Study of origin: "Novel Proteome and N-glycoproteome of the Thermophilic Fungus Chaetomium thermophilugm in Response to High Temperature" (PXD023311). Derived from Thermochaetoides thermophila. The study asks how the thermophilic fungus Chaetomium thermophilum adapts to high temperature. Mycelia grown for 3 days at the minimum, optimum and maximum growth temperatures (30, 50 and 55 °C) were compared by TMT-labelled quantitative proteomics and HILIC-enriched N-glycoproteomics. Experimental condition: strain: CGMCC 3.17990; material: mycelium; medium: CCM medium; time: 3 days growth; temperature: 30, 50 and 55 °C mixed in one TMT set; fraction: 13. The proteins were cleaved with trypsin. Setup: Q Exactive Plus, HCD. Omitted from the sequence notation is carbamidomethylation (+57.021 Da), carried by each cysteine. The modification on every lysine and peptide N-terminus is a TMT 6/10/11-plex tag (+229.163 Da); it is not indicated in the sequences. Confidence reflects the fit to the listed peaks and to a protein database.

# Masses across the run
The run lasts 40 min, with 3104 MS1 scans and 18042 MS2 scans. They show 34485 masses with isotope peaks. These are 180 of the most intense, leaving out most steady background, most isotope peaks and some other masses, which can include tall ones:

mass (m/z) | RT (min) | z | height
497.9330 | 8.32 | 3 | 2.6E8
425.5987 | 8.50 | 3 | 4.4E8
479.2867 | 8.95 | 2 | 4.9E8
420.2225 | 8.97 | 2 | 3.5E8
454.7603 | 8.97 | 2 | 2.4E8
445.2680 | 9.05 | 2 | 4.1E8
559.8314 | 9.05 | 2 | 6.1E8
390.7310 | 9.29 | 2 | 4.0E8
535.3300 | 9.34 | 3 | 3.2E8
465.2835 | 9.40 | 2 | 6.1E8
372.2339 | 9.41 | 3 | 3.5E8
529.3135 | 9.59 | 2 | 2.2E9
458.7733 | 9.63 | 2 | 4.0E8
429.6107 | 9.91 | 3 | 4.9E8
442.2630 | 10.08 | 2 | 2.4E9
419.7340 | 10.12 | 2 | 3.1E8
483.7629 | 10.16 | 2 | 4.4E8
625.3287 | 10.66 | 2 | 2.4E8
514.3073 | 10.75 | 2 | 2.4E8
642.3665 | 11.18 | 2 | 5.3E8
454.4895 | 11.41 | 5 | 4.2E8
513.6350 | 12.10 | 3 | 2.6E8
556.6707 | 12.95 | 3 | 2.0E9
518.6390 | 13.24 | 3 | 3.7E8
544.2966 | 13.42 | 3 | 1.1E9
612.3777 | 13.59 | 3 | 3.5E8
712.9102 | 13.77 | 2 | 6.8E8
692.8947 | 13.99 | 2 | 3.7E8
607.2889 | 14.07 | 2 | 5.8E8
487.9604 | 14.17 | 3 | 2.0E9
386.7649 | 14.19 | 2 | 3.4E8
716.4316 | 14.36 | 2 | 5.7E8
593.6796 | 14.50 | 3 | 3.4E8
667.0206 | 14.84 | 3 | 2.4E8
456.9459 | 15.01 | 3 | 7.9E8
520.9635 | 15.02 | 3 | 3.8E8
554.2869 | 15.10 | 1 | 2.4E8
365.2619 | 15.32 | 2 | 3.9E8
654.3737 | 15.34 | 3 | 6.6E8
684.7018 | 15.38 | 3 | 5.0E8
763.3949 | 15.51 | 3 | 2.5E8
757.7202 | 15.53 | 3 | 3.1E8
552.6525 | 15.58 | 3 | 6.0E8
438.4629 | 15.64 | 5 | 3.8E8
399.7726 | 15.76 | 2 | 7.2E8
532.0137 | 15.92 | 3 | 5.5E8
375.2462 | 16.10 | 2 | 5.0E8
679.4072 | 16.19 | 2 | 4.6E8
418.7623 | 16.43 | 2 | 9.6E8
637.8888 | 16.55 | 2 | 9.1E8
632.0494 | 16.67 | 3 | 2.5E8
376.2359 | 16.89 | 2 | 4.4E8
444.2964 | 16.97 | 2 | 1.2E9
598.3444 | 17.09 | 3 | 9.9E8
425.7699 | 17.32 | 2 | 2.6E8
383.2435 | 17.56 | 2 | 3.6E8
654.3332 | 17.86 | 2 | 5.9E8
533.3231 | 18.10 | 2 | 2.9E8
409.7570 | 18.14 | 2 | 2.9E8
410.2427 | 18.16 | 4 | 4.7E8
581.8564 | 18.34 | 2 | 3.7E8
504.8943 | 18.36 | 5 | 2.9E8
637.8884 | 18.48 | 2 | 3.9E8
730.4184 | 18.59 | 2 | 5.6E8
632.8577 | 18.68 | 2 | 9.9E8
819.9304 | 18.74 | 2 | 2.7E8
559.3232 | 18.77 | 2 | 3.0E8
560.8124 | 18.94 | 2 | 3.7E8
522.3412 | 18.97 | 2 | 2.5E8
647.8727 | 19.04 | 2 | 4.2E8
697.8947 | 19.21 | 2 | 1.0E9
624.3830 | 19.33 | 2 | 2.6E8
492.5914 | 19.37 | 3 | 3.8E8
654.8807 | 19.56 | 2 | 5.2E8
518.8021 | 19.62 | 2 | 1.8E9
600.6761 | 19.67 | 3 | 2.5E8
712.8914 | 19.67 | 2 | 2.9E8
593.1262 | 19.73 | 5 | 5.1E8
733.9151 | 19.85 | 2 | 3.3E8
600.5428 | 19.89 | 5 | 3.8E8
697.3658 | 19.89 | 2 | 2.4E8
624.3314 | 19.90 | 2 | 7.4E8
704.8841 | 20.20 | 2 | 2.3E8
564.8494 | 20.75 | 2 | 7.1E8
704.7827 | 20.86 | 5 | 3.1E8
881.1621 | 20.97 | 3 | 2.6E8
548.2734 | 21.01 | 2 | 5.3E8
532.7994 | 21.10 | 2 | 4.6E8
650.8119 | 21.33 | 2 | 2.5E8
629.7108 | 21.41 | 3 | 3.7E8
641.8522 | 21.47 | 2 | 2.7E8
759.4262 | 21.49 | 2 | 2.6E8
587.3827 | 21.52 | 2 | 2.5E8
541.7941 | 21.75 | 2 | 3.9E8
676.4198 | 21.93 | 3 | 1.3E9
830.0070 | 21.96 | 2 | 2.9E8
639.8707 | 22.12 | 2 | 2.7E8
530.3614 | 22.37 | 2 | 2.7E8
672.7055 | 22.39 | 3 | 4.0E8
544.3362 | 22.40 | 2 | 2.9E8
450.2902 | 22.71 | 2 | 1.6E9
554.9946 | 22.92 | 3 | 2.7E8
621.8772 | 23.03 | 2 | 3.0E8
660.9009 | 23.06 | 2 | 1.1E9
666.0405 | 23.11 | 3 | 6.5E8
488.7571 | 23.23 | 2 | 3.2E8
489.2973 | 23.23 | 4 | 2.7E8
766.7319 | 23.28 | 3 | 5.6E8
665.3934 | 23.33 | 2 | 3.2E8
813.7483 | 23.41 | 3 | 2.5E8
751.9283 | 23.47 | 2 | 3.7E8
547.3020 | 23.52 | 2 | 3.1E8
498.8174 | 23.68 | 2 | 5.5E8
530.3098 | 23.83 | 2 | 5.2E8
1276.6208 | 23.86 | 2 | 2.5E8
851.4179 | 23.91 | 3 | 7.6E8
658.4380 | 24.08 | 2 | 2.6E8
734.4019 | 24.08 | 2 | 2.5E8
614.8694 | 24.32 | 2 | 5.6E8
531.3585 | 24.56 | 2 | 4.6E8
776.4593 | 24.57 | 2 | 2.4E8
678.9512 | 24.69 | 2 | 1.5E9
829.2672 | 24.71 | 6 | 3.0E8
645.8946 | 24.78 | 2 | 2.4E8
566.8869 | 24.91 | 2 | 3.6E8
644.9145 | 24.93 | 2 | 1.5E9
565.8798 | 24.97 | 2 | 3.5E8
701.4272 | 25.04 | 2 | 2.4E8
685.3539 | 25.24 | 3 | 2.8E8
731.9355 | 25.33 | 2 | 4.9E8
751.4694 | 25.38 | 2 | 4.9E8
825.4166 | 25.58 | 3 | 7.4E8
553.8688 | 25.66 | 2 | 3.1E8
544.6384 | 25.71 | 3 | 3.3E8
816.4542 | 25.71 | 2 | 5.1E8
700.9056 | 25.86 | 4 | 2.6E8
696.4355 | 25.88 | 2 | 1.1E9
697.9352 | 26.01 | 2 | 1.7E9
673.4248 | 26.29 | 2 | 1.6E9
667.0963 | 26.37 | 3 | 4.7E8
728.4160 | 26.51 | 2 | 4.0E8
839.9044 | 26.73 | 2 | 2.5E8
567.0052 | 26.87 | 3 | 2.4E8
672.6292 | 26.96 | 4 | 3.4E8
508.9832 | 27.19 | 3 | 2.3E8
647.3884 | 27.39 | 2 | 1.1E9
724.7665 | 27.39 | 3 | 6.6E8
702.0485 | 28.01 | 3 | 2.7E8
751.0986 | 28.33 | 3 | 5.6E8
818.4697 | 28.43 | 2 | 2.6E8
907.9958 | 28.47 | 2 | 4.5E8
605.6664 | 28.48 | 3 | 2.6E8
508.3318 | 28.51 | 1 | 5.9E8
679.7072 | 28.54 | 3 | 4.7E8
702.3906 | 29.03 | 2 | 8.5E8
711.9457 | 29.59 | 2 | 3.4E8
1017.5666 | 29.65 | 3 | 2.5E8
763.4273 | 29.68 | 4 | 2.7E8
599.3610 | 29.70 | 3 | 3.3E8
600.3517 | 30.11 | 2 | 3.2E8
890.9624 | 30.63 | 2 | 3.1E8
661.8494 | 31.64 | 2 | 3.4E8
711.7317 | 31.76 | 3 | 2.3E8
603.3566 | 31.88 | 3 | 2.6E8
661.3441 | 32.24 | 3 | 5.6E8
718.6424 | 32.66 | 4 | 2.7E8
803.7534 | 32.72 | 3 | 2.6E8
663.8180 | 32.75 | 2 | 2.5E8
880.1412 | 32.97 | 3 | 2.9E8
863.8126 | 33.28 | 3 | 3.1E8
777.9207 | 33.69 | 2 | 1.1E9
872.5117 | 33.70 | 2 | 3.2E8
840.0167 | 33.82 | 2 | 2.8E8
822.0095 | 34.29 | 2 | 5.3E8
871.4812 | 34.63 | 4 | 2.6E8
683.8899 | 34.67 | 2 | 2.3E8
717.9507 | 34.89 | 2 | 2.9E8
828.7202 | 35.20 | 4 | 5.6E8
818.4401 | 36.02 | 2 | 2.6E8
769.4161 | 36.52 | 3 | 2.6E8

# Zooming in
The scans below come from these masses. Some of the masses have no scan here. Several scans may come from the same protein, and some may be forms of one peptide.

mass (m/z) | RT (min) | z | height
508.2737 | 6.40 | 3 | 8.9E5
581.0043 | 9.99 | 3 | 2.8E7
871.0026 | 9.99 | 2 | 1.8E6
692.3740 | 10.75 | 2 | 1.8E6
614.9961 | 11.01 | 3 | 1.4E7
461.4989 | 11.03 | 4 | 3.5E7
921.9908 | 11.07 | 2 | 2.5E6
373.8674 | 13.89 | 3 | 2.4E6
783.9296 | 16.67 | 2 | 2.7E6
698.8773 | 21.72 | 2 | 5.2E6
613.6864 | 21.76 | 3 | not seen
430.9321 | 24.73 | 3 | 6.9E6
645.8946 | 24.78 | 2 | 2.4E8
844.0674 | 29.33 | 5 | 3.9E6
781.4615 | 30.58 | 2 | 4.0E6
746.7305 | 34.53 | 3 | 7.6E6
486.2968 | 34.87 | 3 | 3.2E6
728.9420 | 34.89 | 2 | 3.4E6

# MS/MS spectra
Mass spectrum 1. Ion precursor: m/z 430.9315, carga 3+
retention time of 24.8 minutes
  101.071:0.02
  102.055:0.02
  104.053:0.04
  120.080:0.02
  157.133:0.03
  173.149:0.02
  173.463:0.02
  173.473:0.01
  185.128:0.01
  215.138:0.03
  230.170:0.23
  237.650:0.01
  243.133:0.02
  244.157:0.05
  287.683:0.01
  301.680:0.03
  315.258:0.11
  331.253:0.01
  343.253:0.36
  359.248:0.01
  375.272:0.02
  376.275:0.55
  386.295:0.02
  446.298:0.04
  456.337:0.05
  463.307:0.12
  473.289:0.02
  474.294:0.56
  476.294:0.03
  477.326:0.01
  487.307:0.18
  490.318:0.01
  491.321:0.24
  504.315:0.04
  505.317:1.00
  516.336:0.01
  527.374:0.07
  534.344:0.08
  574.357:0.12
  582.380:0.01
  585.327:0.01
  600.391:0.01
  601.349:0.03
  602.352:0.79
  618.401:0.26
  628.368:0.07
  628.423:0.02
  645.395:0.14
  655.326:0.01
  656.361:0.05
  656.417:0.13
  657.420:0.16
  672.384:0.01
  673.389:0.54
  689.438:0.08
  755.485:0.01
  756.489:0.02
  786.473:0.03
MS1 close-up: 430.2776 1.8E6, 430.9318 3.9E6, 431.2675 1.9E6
Fragment assignments: 376.28 = y1 +K, 505.32 = y2 +E, 618.40 = y3 +L, 689.44 = y4 +A, 343.25 = b1 +I, 474.29 = b2 +M, 602.35 = b3 +Q, 673.39 = b4 +A, 786.47 = b5 +L, 359.25 = y1-17, 487.31 = y2-18, 244.16 = y2-18^2, 600.39 = y3-18, 585.33 = b3-17, 656.36 = b4-17, 315.26 = a1, 446.30 = a2, 574.36 = a3, 645.40 = a4, 157.13 = internal-AL-28, 185.13 = internal-AL, 215.14 = internal-LE-28, 243.13 = internal-LE, 101.07 = imm(Q), 102.06 = imm(E), 104.05 = imm(M), 230.17 = cleaved tag
Sequences that fit:
1. IMQALEK, probability 99%
Apparently also in the isolation window: LLAEVASK, charge 3, m/z 430.28; its peaks: 456.34 = b2, 463.31 = y2, 527.37 = b3, 534.34 = y3, 656.42 = b4, 755.49 = b5

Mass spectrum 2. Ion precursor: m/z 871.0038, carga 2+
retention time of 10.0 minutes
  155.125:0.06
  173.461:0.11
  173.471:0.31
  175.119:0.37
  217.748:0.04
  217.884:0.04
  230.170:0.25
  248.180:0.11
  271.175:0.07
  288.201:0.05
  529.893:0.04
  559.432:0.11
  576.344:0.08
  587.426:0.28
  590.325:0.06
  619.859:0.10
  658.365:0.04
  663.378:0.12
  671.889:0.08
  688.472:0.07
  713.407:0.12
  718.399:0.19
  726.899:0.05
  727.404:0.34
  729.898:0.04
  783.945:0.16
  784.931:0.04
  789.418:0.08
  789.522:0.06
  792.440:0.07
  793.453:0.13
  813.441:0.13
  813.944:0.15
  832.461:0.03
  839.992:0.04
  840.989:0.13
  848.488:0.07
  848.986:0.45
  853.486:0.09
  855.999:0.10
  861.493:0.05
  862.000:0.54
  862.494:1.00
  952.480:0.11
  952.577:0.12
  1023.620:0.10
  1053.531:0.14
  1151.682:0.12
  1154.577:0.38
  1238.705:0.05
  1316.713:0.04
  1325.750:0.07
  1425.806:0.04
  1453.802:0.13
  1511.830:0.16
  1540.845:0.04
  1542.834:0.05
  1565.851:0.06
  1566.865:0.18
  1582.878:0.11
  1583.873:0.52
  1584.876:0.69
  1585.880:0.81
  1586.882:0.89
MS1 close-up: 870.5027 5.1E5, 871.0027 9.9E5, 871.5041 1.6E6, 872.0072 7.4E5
Fragment assignments: 175.12 = y1 +R, 288.20 = y2 +I, 590.33 = y5 +SSQ, 789.42 = y7 +AQ, 952.48 = y8 +Y, 1053.53 = y9 +T, 1154.58 = y10 +T, 587.43 = b1 +K, 688.47 = b2 +T, 789.52 = b3 +T, 952.58 = b4 +Y, 1023.62 = b5 +A, 1151.68 = b6 +Q, 576.34 = b6^2, 1238.71 = b7 +S, 619.86 = b7^2, 1325.75 = b8 +S, 663.38 = b8^2, 1453.80 = b9 +Q, 727.40 = b9^2, 783.95 = b10^2 +I, 271.18 = y2-17, 718.40 = b9-18^2, 559.43 = a1, 1425.81 = a9, 862.00 = parent-18^2, 862.49 = parent-17^2, 230.17 = cleaved tag
Sequences that fit:
1. KTTYAQSSQIR, probability 99%

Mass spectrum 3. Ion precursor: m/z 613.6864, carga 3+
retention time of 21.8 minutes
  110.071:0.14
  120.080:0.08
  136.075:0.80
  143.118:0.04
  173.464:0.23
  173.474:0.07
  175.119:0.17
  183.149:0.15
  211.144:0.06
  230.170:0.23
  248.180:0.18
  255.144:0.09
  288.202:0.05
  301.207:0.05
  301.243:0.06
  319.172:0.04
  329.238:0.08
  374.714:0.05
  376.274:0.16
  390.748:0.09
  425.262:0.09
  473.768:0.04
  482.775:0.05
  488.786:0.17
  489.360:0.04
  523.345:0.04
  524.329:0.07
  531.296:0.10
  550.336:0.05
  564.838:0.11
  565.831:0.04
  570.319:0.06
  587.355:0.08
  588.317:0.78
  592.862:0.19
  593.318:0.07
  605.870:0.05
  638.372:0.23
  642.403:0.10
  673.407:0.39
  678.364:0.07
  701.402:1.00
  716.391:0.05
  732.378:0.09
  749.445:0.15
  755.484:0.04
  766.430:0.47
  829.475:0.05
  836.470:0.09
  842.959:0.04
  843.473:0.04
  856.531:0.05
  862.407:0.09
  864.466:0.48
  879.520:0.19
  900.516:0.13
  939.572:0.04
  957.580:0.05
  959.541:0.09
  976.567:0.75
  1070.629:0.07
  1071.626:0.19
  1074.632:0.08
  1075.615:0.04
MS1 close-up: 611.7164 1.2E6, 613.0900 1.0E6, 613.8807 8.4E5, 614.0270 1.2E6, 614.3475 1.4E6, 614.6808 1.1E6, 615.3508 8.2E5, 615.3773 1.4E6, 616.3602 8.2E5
Fragment assignments: 175.12 = y1 +R, 288.20 = y2 +I, 425.26 = y3 +H, 524.33 = y4 +V, 638.37 = y5 +N, 766.43 = y6 +Q, 879.52 = y7 +L, 976.57 = y8 +P, 488.79 = y8^2, 570.32 = y9^2 +Y, 301.21 = b1 +A, 959.54 = y8-17, 110.07 = imm(H), 136.08 = imm(Y), 230.17 = cleaved tag
Sequences that fit:
1. ATQGIYPLQNVHIR, probability 99%

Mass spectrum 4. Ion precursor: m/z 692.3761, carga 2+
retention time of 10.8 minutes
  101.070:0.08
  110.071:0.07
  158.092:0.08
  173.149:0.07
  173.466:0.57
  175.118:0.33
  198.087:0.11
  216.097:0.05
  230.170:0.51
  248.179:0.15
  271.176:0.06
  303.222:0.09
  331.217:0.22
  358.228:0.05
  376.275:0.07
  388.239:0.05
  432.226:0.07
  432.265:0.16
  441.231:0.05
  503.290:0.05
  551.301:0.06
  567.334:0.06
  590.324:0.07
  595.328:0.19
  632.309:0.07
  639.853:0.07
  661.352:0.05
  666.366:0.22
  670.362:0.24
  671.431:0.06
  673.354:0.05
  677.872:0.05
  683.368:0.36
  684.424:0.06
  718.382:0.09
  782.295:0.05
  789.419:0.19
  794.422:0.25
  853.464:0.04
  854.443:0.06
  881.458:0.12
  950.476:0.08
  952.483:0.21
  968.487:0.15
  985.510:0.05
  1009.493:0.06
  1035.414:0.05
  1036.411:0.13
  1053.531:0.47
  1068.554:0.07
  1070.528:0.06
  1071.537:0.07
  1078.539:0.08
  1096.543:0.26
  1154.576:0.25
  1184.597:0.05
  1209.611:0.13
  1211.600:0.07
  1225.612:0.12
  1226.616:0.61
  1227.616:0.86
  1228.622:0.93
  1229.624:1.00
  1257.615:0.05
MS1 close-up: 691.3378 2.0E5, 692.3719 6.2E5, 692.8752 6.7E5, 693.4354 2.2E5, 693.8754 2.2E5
Compared with scan 2, this peptide measures about 357.26 Da lighter. Recurring here: scan 2's y1, y5, y7, y8 and y9. Moved by the same mass: scan 2's b2 to 331.22 (b1 here), b3 to 432.27 (b2 here), b4 to 595.33 (b3 here), b5 to 666.37 (b4 here), b6 to 794.42 (b5 here).
Fragment assignments: 175.12 = y1 +R, 503.29 = y4 +SQI, 590.32 = y5 +S, 718.38 = y6 +Q, 789.42 = y7 +A, 952.48 = y8 +Y, 1053.53 = y9 +T, 331.22 = b1 +T, 432.27 = b2 +T, 595.33 = b3 +Y, 666.37 = b4 +A, 794.42 = b5 +Q, 881.46 = b6 +S, 968.49 = b7 +S, 1096.54 = b8 +Q, 158.09 = y1-17, 271.18 = y2-17, 950.48 = b7-18, 1078.54 = b8-18, 303.22 = a1, 567.33 = a3, 853.46 = a6, 1068.55 = a8, 683.37 = parent-18^2, 101.07 = imm(Q), 230.17 = cleaved tag
Sequences that fit:
1. TTYAQSSQIR, probability 99%

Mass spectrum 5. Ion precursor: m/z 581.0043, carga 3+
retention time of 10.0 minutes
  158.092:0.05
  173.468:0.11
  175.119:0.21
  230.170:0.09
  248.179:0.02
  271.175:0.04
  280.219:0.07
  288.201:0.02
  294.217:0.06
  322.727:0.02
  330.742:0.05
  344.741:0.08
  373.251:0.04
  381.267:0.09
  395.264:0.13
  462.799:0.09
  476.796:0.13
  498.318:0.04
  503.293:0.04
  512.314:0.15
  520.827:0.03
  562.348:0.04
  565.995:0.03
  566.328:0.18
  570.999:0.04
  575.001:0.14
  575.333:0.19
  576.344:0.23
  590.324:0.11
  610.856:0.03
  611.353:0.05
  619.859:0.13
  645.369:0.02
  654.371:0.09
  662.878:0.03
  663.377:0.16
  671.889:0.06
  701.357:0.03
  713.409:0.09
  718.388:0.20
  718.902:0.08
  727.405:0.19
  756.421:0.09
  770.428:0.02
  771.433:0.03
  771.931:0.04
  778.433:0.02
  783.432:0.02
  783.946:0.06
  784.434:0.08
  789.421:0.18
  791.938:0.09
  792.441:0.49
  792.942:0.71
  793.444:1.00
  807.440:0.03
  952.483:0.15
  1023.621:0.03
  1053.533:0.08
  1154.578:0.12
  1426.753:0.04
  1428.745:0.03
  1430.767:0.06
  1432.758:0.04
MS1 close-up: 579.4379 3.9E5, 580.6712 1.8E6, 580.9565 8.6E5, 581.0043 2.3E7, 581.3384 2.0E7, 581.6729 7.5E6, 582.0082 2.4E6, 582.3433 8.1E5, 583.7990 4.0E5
The same neutral mass as scan 2, at another charge and at about the same time. Recurring here: scan 2's b10^2, y1, y2, y5, y7, y8, y9 and y10.
Fragment assignments: 175.12 = y1 +R, 288.20 = y2 +I, 503.29 = y4 +SQ, 590.32 = y5 +S, 718.39 = y6 +Q, 789.42 = y7 +A, 952.48 = y8 +Y, 1053.53 = y9 +T, 1154.58 = y10 +T, 294.22 = b1^2 +K, 344.74 = b2^2 +T, 395.26 = b3^2 +T, 476.80 = b4^2 +Y, 1023.62 = b5 +A, 512.31 = b5^2, 576.34 = b6^2 +Q, 619.86 = b7^2 +S, 663.38 = b8^2 +S, 727.41 = b9^2 +Q, 783.95 = b10^2 +I, 158.09 = y1-17, 271.18 = y2-17, 701.36 = y6-17, 610.86 = b7-18^2, 611.35 = b7-17^2, 654.37 = b8-18^2, 575.00 = parent-18^3, 575.33 = parent-17^3, 230.17 = cleaved tag
Sequences that fit:
1. KTTYAQSSQIR, probability 99%

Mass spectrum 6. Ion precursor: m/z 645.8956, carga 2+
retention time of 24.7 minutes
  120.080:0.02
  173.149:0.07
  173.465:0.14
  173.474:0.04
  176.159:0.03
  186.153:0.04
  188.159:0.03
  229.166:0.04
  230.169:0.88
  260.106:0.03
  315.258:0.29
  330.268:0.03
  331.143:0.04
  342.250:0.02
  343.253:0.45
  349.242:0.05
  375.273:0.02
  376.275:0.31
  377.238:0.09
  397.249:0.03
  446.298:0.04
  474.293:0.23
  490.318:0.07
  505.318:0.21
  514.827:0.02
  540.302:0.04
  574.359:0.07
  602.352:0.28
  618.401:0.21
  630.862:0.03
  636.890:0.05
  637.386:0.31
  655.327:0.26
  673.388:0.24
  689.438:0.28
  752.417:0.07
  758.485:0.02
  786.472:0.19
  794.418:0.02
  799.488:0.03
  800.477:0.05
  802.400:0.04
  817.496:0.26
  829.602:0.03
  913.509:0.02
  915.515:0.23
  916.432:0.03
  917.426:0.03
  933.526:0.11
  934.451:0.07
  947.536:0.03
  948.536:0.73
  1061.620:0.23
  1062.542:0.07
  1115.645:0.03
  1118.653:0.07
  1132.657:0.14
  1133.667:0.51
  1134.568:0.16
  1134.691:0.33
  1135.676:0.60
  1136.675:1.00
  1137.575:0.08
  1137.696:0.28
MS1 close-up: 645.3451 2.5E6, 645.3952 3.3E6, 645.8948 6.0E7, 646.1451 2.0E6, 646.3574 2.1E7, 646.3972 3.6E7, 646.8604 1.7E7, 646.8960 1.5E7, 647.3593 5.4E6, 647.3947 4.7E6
The same neutral mass as scan 1, at another charge and at about the same time. Shared peaks include that scan's b2, b3, b4, b5, y1, y2, y3 and y4.
Fragment assignments: 376.28 = y1 +K, 505.32 = y2 +E, 618.40 = y3 +L, 689.44 = y4 +A, 817.50 = y5 +Q, 948.54 = y6 +M, 343.25 = b1 +I, 474.29 = b2 +M, 602.35 = b3 +Q, 673.39 = b4 +A, 786.47 = b5 +L, 915.52 = b6 +E, 799.49 = y5-18, 800.48 = y5-17, 315.26 = a1, 446.30 = a2, 574.36 = a3, 636.89 = parent-18^2, 637.39 = parent-17^2, 260.11 = internal-MQ, 331.14 = internal-MQA, 230.17 = cleaved tag
Sequences that fit:
1. IMQALEK, probability 99%

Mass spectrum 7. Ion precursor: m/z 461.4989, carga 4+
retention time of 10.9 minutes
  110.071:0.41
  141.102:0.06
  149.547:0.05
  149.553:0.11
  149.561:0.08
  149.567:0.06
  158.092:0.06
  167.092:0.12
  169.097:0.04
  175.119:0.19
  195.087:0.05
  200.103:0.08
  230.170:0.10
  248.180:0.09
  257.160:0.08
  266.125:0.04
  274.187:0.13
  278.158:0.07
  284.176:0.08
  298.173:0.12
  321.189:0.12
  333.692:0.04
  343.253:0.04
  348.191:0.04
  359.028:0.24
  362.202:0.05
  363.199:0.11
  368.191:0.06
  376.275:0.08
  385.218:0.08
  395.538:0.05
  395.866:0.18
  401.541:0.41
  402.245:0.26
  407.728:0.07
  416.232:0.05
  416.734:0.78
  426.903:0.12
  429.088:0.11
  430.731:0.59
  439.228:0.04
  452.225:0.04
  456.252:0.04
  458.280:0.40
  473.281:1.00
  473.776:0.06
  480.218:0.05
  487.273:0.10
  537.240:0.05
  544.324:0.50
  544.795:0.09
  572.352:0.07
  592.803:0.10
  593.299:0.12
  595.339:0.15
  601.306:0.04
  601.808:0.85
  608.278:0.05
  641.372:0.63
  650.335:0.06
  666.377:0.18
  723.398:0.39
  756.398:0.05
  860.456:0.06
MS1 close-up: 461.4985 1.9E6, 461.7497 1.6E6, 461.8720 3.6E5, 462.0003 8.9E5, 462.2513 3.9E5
Fragment assignments: 175.12 = y1 +R, 274.19 = y2 +V, 402.25 = y3 +Q, 473.28 = y4 +A, 544.32 = y5 +A, 641.37 = y6 +P, 321.19 = y6^2, 756.40 = y7 +D, 343.25 = b1 +I, 458.28 = b2 +D, 595.34 = b3 +H, 298.17 = b3^2, 666.38 = b4 +A, 333.69 = b4^2, 723.40 = b5 +G, 362.20 = b5^2, 860.46 = b6 +H, 430.73 = b6^2, 487.27 = b7^2 +I, 363.20 = b8^3 +N, 601.81 = b9^2 +D, 401.54 = b9^3, 650.34 = b10^2 +P, 158.09 = y1-17, 257.16 = y2-17, 385.22 = y3-17, 456.25 = y4-17, 592.80 = b9-18^2, 593.30 = b9-17^2, 141.10 = internal-PA-28, 167.09 = internal-GH-28, 169.10 = internal-PA, 195.09 = internal-GH, 200.10 = internal-AQ, 266.13 = internal-HAG, 368.19 = internal-PAAQ, 480.22 = internal-HIND, 110.07 = imm(H), 230.17 = cleaved tag
Sequences that fit:
1. IDHAGHINDPAAQVR, probability 99%

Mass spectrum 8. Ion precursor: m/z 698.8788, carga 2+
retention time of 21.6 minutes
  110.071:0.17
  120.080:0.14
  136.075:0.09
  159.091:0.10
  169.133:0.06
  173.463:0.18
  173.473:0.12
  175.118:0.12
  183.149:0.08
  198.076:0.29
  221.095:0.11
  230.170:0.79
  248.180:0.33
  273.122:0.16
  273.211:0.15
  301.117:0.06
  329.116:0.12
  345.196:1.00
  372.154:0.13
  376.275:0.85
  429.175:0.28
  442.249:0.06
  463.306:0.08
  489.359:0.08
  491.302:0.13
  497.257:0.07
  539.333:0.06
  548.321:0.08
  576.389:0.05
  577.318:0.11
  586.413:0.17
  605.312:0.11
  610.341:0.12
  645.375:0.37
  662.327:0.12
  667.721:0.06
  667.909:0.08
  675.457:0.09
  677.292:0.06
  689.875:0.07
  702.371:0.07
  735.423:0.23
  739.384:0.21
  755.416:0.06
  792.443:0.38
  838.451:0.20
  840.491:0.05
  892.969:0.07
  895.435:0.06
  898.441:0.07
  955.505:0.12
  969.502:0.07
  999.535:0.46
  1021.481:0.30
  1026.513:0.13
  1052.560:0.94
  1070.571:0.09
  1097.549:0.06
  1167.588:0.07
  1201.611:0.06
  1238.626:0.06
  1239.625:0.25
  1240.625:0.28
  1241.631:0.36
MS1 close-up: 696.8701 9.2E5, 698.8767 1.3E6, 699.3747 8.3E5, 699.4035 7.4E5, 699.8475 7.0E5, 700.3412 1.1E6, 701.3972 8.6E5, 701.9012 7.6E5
Fragment assignments: 376.28 = y1 +K, 491.30 = y2 +D, 735.42 = y4 +PF, 792.44 = y5 +G, 955.51 = y6 +Y, 1052.56 = y7 +P, 345.20 = b1 +D, 442.25 = b2 +P, 605.31 = b3 +Y, 662.33 = b4 +G, 1021.48 = b7 +PFD, 577.32 = a3, 689.88 = parent-18^2, 677.29 = internal-PYGPFD, 120.08 = imm(F), 136.08 = imm(Y), 230.17 = cleaved tag
Sequences that fit:
1. DPYGPFDK, probability 99%

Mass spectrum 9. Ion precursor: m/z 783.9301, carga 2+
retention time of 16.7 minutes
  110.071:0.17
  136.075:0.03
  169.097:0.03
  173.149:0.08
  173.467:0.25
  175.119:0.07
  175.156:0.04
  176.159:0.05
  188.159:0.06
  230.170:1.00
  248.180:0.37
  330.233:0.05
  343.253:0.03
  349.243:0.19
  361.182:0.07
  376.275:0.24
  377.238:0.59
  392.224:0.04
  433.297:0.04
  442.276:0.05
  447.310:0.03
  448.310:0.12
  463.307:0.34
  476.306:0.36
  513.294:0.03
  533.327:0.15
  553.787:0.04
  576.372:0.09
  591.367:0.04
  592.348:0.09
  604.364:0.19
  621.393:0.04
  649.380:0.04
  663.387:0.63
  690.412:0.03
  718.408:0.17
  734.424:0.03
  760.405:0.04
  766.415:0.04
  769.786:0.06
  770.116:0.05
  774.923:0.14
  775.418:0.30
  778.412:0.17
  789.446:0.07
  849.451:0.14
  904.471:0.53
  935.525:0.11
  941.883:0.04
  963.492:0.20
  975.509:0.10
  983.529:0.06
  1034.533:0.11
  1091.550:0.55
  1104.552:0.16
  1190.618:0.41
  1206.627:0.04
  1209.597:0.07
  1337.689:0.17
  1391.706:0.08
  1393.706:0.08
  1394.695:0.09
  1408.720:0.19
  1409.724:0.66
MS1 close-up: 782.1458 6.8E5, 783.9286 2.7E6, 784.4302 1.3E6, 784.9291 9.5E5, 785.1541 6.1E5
Fragment assignments: 376.28 = y1 +K, 463.31 = y2 +S, 592.35 = y3 +E, 663.39 = y4 +A, 778.41 = y5 +D, 849.45 = y6 +A, 963.49 = y7 +N, 1034.53 = y8 +A, 1091.55 = y9 +G, 1190.62 = y10 +V, 377.24 = b1 +F, 476.31 = b2 +V, 533.33 = b3 +G, 604.36 = b4 +A, 718.41 = b5 +N, 789.45 = b6 +A, 904.47 = b7 +D, 975.51 = b8 +A, 1104.55 = b9 +E, 760.41 = y5-18, 349.24 = a1, 448.31 = a2, 576.37 = a4, 690.41 = a5, 774.92 = parent-18^2, 775.42 = parent-17^2, 230.17 = cleaved tag
Sequences that fit:
1. FVGANADAESK, probability 99%

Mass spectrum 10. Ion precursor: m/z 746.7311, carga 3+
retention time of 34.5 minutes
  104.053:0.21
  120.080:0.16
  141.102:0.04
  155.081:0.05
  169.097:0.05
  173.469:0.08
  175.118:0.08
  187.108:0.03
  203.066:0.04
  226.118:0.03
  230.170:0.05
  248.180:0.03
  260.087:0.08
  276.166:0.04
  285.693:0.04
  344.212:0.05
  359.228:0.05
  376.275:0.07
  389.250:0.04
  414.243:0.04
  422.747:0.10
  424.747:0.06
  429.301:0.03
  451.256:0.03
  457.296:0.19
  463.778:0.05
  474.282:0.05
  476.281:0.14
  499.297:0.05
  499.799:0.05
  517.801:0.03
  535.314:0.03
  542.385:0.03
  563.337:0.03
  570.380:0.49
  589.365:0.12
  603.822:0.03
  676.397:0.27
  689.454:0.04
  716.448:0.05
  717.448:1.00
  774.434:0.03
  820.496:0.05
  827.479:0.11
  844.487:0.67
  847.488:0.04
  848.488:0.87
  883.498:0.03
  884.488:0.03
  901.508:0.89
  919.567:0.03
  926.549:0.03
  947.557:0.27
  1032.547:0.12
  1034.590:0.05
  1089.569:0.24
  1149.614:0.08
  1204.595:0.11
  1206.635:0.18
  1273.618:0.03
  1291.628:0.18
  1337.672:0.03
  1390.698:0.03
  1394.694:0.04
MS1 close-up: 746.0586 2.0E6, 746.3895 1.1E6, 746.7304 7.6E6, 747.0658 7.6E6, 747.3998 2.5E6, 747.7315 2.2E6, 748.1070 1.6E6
Fragment assignments: 175.12 = y1 +R, 276.17 = y2 +T, 389.25 = y3 +L, 476.28 = y4 +S, 589.37 = y5 +L, 676.40 = y6 +S, 844.49 = y8 +PA, 422.75 = y8^2, 901.51 = y9 +G, 451.26 = y9^2, 1032.55 = y10 +M, 1089.57 = y11 +G, 1204.60 = y12 +D, 1291.63 = y13 +S, 1390.70 = y14 +V, 344.21 = b1 +N, 457.30 = b2 +L, 570.38 = b3 +I, 717.45 = b4 +F, 848.49 = b5 +M, 947.56 = b6 +V, 1034.59 = b7 +S, 1149.61 = b8 +D, 1206.64 = b9 +G, 1337.67 = b10 +M, 1394.69 = b11 +G, 883.50 = y9-18, 884.49 = y9-17, 1273.62 = y13-18, 429.30 = a2, 542.39 = a3, 689.45 = a4, 820.50 = a5, 919.57 = a6, 141.10 = internal-PA-28, 155.08 = internal-GP, 169.10 = internal-PA, 187.11 = internal-VS, 203.07 = internal-SD, 226.12 = internal-GPA, 260.09 = internal-SDG, 104.05 = imm(M), 120.08 = imm(F), 230.17 = cleaved tag
Sequences that fit:
1. NLIFMVSDGMGPASLSLTR, probability 99%

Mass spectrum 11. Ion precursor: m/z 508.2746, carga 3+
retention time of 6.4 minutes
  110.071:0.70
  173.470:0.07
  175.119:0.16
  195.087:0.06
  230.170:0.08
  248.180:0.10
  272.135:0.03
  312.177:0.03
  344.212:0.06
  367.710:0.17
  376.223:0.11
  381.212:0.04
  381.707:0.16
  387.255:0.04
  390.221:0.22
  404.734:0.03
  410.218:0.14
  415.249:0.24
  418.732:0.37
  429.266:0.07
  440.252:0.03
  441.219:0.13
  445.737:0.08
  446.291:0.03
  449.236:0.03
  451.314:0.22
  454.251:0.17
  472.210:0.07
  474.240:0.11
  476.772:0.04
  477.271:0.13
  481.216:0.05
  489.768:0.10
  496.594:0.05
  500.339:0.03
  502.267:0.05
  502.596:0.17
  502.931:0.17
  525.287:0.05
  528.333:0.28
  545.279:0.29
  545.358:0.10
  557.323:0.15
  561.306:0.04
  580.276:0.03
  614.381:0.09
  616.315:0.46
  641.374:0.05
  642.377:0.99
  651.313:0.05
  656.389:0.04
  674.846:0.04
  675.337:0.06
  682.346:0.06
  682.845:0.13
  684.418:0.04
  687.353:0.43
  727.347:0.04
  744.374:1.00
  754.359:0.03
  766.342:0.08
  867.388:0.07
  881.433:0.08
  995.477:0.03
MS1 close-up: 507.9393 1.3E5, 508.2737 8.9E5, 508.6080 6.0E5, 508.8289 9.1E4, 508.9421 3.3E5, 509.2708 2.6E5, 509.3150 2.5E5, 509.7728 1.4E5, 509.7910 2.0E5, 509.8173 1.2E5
Fragment assignments: 175.12 = y1 +R, 474.24 = y4 +ANN, 545.28 = y5 +A, 616.32 = y6 +A, 687.35 = y7 +A, 744.37 = y8 +G, 881.43 = y9 +H, 441.22 = y9^2, 995.48 = y10 +N, 344.21 = b1 +N, 415.25 = b2 +A, 528.33 = b3 +L, 642.38 = b4 +N, 390.22 = b5^2 +H, 418.73 = b6^2 +G, 454.25 = b7^2 +A, 489.77 = b8^2 +A, 525.29 = b9^2 +A, 674.85 = b12^2 +ANN, 272.14 = y2-17, 727.35 = y8-17, 381.21 = b5-18^2, 381.71 = b5-17^2, 410.22 = b6-17^2, 445.74 = b7-17^2, 387.26 = a2, 500.34 = a3, 614.38 = a4, 502.27 = parent-18^3, 502.60 = parent-17^3, 195.09 = internal-HG, 110.07 = imm(H), 230.17 = cleaved tag, 502.93 = parent-17^3 M+1
Sequences that fit:
1. NALNHGAAAANNR, probability 90%

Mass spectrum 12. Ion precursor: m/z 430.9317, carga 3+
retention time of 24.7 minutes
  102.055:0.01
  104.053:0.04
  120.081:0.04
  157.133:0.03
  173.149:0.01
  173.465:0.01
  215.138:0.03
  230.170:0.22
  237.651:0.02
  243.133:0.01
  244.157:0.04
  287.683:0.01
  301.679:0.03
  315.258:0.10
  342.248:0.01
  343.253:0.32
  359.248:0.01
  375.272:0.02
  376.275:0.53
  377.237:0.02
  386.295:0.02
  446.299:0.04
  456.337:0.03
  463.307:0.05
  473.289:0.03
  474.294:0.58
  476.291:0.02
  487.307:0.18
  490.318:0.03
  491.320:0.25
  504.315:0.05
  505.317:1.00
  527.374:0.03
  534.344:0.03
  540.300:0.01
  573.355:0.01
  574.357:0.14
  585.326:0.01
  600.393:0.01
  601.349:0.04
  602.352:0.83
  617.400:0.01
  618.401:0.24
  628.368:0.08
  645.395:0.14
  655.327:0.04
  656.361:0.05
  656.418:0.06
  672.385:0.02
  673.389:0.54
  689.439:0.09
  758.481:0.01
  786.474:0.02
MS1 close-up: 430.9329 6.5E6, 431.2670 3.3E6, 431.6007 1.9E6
Same precursor as scan 1 and at about the same time. Recurring here: scan 1's b2, b3, b4, b5, y1, y2, y3 and y4.
Fragment assignments: 376.28 = y1 +K, 505.32 = y2 +E, 618.40 = y3 +L, 689.44 = y4 +A, 343.25 = b1 +I, 474.29 = b2 +M, 602.35 = b3 +Q, 673.39 = b4 +A, 786.47 = b5 +L, 359.25 = y1-17, 487.31 = y2-18, 244.16 = y2-18^2, 600.39 = y3-18, 585.33 = b3-17, 656.36 = b4-17, 315.26 = a1, 446.30 = a2, 574.36 = a3, 645.40 = a4, 758.48 = a5, 215.14 = internal-LE-28, 243.13 = internal-LE, 102.06 = imm(E), 104.05 = imm(M), 230.17 = cleaved tag
Sequences that fit:
1. IMQALEK, probability 99%

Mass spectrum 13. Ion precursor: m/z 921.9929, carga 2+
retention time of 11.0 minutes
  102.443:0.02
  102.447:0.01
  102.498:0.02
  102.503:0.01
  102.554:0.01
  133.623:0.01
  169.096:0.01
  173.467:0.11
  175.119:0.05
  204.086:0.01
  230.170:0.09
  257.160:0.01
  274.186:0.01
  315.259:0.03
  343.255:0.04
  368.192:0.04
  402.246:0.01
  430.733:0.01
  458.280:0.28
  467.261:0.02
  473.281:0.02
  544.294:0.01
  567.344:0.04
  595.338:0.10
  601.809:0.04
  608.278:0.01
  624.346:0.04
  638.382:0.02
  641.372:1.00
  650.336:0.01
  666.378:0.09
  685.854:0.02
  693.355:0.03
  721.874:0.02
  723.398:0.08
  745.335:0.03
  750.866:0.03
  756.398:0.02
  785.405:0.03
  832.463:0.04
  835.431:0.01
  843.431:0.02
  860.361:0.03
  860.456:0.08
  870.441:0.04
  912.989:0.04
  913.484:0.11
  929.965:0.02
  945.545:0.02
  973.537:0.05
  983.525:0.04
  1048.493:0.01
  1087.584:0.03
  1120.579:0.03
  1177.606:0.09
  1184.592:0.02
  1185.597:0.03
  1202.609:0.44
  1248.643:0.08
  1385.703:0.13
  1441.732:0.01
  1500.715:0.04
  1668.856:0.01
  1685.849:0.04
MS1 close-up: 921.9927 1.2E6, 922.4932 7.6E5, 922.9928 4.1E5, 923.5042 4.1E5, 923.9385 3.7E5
Same neutral mass as scan 7, in a different charge state and at about the same time. Shared peaks include scan 7's b9^2, b10^2, y1, y2, y3, y4, y6 and y7.
Fragment assignments: 175.12 = y1 +R, 274.19 = y2 +V, 402.25 = y3 +Q, 473.28 = y4 +A, 641.37 = y6 +PA, 756.40 = y7 +D, 870.44 = y8 +N, 983.53 = y9 +I, 1120.58 = y10 +H, 1177.61 = y11 +G, 1248.64 = y12 +A, 1385.70 = y13 +H, 693.36 = y13^2, 1500.72 = y14 +D, 750.87 = y14^2, 343.26 = b1 +I, 458.28 = b2 +D, 595.34 = b3 +H, 666.38 = b4 +A, 723.40 = b5 +G, 860.46 = b6 +H, 973.54 = b7 +I, 1087.58 = b8 +N, 544.29 = b8^2, 1202.61 = b9 +D, 601.81 = b9^2, 650.34 = b10^2 +P, 685.85 = b11^2 +A, 1441.73 = b12 +A, 785.41 = b13^2 +Q, 1668.86 = b14 +V, 257.16 = y2-17, 624.35 = y6-17, 1184.59 = b9-18, 315.26 = a1, 567.34 = a3, 638.38 = a4, 832.46 = a6, 945.55 = a7, 912.99 = parent-18^2, 913.48 = parent-17^2, 169.10 = internal-PA, 368.19 = internal-PAAQ, 467.26 = internal-PAAQV, 230.17 = cleaved tag, 1185.60 = b9-18 M+1
Sequences that fit:
1. IDHAGHINDPAAQVR, probability 99%

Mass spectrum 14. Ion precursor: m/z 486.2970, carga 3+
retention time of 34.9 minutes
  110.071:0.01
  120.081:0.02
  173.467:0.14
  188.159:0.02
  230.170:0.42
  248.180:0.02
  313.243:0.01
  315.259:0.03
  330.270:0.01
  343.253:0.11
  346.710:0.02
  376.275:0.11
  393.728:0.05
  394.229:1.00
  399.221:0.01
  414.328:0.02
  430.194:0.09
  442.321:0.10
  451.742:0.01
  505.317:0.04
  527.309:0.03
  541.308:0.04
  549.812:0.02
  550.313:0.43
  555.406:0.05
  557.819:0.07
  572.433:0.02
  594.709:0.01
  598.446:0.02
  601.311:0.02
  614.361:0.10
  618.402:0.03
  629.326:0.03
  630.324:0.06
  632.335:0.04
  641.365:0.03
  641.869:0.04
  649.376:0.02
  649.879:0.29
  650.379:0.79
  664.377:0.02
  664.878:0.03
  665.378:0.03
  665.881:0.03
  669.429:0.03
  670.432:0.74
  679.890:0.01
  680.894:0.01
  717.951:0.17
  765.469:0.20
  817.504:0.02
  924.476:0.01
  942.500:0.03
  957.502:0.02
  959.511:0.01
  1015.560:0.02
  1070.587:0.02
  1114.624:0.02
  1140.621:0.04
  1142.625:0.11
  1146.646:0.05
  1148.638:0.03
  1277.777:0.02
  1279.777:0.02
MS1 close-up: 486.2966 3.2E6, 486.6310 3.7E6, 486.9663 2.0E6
Fragment assignments: 376.28 = y1 +K, 394.23 = y4^2 +FLE(+21.98), 451.74 = y5^2 +D, 1015.56 = y6 +L, 1114.62 = y7 +V, 557.82 = y7^2, 343.25 = b1 +L, 442.32 = b2 +V, 555.41 = b3 +L, 670.43 = b4 +D, 817.50 = b5 +F, 315.26 = a1, 414.33 = a2, 120.08 = imm(F), 230.17 = cleaved tag
Sequences that fit:
1. LVLDFLEK and a sodium ion in place of a proton (+21.982 Da), position not fixed by the fragments, probability 90%

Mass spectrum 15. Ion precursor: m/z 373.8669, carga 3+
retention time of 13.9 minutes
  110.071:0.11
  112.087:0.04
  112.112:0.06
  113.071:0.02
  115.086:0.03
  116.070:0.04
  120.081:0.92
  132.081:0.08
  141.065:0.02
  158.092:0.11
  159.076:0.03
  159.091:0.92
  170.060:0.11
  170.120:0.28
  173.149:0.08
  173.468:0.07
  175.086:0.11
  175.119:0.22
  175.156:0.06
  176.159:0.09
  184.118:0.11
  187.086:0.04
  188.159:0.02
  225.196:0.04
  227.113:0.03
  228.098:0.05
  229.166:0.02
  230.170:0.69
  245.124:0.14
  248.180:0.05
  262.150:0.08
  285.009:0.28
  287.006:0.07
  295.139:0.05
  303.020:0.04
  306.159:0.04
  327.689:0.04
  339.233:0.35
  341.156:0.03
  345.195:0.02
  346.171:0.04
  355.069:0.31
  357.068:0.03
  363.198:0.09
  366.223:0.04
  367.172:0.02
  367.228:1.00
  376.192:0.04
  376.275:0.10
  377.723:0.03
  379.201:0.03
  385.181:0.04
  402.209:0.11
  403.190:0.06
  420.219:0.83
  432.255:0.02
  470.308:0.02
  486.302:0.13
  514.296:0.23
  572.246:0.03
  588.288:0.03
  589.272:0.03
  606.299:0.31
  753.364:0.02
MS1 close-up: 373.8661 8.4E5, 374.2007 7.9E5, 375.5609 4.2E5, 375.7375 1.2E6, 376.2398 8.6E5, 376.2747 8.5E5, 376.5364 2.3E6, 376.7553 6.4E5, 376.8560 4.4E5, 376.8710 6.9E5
Fragment assignments: 175.12 = y1 +R, 262.15 = y2 +S, 363.20 = y3 +T, 420.22 = y4 +G, 606.30 = y5 +W, 753.36 = y6 +F, 367.23 = b1 +H, 184.12 = b1^2, 514.30 = b2 +F, 379.20 = b4^2 +WG, 158.09 = y1-17, 245.12 = y2-17, 346.17 = y3-17, 402.21 = y4-18, 403.19 = y4-17, 588.29 = y5-18, 589.27 = y5-17, 295.14 = y5-17^2, 339.23 = a1, 486.30 = a2, 141.07 = internal-GT-18, 159.08 = internal-GT, 110.07 = imm(H), 112.09 = imm(R-17), 120.08 = imm(F), 159.09 = imm(W), 230.17 = cleaved tag
Sequences that fit:
1. HFWGTSR, probability 99%

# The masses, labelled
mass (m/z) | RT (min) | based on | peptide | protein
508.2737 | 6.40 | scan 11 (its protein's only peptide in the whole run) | NALNHGAAAANNR | F-box domain-containing protein (G0SB40) (rests on one peptide)
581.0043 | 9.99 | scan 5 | KTTYAQSSQIR | RPS1
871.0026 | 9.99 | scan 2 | KTTYAQSSQIR | RPS1
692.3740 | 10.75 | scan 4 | TTYAQSSQIR | RPS1
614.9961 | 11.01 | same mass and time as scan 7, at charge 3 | IDHAGHINDPAAQVR | Alkaline phosphatase (G0S6W0)
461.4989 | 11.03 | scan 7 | IDHAGHINDPAAQVR | Alkaline phosphatase (G0S6W0)
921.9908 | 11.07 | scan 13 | IDHAGHINDPAAQVR | Alkaline phosphatase (G0S6W0)
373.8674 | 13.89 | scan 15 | HFWGTSR | Alkaline phosphatase (G0S6W0)
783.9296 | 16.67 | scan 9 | FVGANADAESK | Alkaline phosphatase (G0S6W0)
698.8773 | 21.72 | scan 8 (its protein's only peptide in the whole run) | DPYGPFDK | N(6)-L-threonylcarbamoyladenine synthase (G0SEV0) (rests on one peptide)
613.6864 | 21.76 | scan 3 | ATQGIYPLQNVHIR | RPS1
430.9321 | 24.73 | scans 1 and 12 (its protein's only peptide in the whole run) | IMQALEK | 40S ribosomal protein S19-like protein (G0SFK8) (rests on one peptide)
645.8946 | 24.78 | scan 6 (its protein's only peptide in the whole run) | IMQALEK | 40S ribosomal protein S19-like protein (G0SFK8) (rests on one peptide)
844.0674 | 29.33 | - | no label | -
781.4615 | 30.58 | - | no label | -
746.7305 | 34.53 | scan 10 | NLIFMVSDGMGPASLSLTR | Alkaline phosphatase (G0S6W0)
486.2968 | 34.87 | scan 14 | LVLDFLEK with a sodium ion in place of a proton (+21.982 Da) (unlocalised) | Alkaline phosphatase (G0S6W0)
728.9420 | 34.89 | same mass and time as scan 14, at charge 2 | LVLDFLEK and a sodium ion in place of a proton (+21.982 Da), position not fixed by the fragments | Alkaline phosphatase (G0S6W0)

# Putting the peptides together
- Scans 2, 3, 4 and 5: 3 peptides of Small ribosomal subunit protein eS1 (RPS1, G0S7T8, Chaetomium thermophilum). These scans cover residues 152-162 and 200-213 of its 255 residues.
- Scans 7, 9, 10, 13, 14 and 15: 5 peptides of Alkaline phosphatase (CTHT_0027060, G0S6W0, Chaetomium thermophilum). These scans cover residues 212-222, 686-704, 724-730, 903-917 and 928-935 of its 1143 residues.